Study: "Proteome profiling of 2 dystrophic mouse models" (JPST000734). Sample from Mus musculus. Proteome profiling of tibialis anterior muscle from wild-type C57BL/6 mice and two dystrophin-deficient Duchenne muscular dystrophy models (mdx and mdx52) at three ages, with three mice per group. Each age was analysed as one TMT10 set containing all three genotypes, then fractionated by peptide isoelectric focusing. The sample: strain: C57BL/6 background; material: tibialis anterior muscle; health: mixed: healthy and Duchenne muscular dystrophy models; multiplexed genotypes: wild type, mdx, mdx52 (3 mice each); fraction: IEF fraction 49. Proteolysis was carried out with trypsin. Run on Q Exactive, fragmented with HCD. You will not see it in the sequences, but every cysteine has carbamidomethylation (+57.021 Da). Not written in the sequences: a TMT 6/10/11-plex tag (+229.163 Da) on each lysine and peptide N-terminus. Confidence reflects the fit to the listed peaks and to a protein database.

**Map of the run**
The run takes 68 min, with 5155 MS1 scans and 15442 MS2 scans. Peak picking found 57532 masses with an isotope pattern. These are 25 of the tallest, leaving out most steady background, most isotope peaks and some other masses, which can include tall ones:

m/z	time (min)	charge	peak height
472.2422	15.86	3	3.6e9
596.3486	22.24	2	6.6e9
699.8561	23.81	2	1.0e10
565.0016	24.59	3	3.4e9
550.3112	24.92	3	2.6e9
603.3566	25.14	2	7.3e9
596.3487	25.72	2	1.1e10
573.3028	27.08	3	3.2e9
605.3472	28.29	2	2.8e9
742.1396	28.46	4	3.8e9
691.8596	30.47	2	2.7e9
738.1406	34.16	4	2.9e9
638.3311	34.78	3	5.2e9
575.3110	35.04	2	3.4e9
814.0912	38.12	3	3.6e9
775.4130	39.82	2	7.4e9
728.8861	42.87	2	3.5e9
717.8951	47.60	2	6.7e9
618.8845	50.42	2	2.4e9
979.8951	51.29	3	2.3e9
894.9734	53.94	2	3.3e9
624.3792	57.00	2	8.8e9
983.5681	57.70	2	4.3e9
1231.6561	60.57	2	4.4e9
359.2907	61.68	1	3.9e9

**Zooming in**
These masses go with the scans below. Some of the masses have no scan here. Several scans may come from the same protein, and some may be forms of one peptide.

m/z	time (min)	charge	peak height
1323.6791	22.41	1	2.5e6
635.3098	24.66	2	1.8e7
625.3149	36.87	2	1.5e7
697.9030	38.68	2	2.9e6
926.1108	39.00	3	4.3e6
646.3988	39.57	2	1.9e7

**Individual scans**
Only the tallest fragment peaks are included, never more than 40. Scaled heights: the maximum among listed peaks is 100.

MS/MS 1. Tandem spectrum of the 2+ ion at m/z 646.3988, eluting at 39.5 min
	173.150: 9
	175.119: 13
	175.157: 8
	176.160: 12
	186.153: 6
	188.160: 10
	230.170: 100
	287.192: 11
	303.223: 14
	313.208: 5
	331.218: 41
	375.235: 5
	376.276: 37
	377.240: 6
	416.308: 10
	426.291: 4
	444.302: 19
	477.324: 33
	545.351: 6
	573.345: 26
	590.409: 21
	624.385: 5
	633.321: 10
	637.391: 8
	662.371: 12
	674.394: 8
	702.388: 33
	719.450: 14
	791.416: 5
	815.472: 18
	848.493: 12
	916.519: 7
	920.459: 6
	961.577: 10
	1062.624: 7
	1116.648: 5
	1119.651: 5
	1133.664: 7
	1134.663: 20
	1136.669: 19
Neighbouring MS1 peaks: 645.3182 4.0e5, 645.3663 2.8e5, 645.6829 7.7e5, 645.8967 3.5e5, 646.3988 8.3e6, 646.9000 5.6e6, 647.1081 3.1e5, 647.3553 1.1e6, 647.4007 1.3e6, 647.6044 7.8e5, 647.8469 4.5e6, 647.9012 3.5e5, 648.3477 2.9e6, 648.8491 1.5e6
Peak annotations:
- whole tag, 230.170
- a1, 303.223
- b1, 331.218
- y1, 376.276
- a2, 416.308
- b2-H2O, 426.291
- b2, 444.302
- y2, 477.324
- a3, 545.351
- b3, 573.345
- y3, 590.409
- prec-H2O^2, 637.391
- a4, 674.394
- b4, 702.388
- y4, 719.450
- b5, 815.472
- y5, 848.493
- b6, 916.519
- y6, 961.577
Peptide call: TIEELTK
Certainty: 0.99
Protein: Optineurin (Optn, Q8K3K8)

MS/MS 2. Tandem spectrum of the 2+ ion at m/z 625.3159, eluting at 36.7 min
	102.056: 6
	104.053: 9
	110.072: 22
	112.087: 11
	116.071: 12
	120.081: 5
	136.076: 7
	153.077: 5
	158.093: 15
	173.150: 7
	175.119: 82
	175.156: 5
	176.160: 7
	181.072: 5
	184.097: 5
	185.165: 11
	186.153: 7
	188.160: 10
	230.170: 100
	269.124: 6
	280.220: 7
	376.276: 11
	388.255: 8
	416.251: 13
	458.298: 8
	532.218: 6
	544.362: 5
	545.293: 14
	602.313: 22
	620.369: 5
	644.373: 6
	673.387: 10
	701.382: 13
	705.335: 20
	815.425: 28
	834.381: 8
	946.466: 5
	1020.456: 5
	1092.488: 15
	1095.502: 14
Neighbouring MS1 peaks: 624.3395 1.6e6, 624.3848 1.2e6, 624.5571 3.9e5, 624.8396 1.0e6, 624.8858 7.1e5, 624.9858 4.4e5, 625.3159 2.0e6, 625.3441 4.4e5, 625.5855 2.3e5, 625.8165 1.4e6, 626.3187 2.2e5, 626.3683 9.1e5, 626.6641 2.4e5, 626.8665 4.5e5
Peak annotations:
- imm. E, 102.056
- imm. M, 104.053
- imm. R-NH3, 112.087
- y1-NH3, 158.093
- y1, 175.119
- whole tag, 230.170
- a1, 388.255
- b1, 416.251
- y4-NH3, 532.218
- b2, 545.293
- b3, 602.313
- a4, 673.387
- b4, 701.382
- y6, 705.335
- b5, 815.425
- y7, 834.381
- b6, 946.466
Peptide call: WEGVNMER
Certainty: 0.99
Protein: Electron transfer flavoprotein-ubiquinone oxidoreductase, mitochondrial (Etfdh, Q921G7)

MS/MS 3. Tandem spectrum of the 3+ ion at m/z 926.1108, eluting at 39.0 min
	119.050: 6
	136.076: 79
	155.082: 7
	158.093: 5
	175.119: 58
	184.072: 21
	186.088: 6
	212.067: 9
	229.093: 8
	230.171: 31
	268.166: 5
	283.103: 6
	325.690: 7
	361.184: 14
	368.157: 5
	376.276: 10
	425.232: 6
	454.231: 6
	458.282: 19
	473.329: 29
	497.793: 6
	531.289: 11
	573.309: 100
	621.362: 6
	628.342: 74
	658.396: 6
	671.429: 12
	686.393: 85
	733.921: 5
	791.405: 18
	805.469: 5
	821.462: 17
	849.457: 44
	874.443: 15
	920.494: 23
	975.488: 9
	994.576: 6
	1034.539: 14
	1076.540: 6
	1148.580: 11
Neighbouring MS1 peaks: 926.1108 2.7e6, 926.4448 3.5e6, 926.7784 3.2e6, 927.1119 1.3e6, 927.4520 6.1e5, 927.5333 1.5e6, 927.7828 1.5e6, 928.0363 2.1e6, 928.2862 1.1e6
Peak annotations: nothing assigned
Peptide call: unknown

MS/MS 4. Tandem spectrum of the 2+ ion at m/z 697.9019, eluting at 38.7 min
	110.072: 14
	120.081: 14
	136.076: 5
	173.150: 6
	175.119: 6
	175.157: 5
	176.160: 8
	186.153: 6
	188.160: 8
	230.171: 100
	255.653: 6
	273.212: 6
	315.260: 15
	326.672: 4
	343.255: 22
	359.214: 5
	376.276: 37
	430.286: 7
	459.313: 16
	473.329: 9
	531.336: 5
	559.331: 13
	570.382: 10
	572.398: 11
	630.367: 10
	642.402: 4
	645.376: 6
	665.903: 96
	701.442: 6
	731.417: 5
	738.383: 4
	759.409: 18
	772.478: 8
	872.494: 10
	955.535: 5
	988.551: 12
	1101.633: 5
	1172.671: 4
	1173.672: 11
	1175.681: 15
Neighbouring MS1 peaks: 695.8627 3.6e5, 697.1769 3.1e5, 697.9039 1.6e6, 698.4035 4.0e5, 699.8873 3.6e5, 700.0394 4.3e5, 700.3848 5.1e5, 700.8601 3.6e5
Peak annotations:
- whole tag, 230.171
- a1, 315.260
- b1, 343.255
- y1, 376.276
- b2, 430.286
- y2-CH4SO, 459.313
- a3, 531.336
- b3, 559.331
- y3-CH4SO, 572.398
- b4, 630.367
- prec-CH4SO^2, 665.903
- y4-CH4SO, 701.442
- a5, 731.417
- b5, 759.409
- y5-CH4SO, 772.478
- b6, 872.494
- b7-CH4SO, 955.535
- y7-CH4SO, 988.551
Peptide call: LSEAELM(ox)K
Certainty: 0.99
Protein: Optineurin (Optn, Q8K3K8)

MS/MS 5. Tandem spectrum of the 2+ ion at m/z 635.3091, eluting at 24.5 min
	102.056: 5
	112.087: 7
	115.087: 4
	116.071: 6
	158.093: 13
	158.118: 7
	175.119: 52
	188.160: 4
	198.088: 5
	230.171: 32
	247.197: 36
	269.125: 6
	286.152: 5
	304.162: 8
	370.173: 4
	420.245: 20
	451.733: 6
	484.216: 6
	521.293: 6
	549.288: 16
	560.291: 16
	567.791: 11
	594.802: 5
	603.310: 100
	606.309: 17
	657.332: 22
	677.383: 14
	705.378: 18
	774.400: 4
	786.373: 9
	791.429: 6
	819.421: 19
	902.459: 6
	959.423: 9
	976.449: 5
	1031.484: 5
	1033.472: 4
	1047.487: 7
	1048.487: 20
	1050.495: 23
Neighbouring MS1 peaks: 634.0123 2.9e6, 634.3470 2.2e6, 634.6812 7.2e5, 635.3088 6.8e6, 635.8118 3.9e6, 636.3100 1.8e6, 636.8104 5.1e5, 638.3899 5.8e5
Peak annotations:
- imm. E, 102.056
- imm. R-NH3, 112.087
- y1-NH3, 158.093
- y1, 175.119
- whole tag, 230.171
- y2-H2O, 286.152
- y2, 304.162
- b1, 420.245
- a2, 521.293
- b2, 549.288
- prec-CH4SO^2, 603.310
- b3, 606.309
- y6-CH4SO, 657.332
- a4, 677.383
- b4, 705.378
- y7-CH4SO, 786.373
- a5, 791.429
- b5, 819.421
- b6-CH4SO, 902.459
Peptide call: W(kyn)EGVNM(ox)ER
Certainty: 0.90
Protein: Electron transfer flavoprotein-ubiquinone oxidoreductase, mitochondrial (Etfdh, Q921G7)

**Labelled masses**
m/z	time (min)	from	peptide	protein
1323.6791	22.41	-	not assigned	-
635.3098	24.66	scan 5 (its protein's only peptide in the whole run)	W(kyn)EGVNM(ox)ER	Etfdh (rests on one peptide)
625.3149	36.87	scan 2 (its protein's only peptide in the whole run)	WEGVNMER	Etfdh (rests on one peptide)
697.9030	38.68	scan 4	LSEAELM(ox)K	Optn
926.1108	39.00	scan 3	not assigned	-
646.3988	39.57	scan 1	TIEELTK	Optn

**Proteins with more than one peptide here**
- Scans 1 and 4: 2 peptides of Optineurin (Optn, Q8K3K8). These scans cover residues 323-330 and 409-415 of its 584 residues.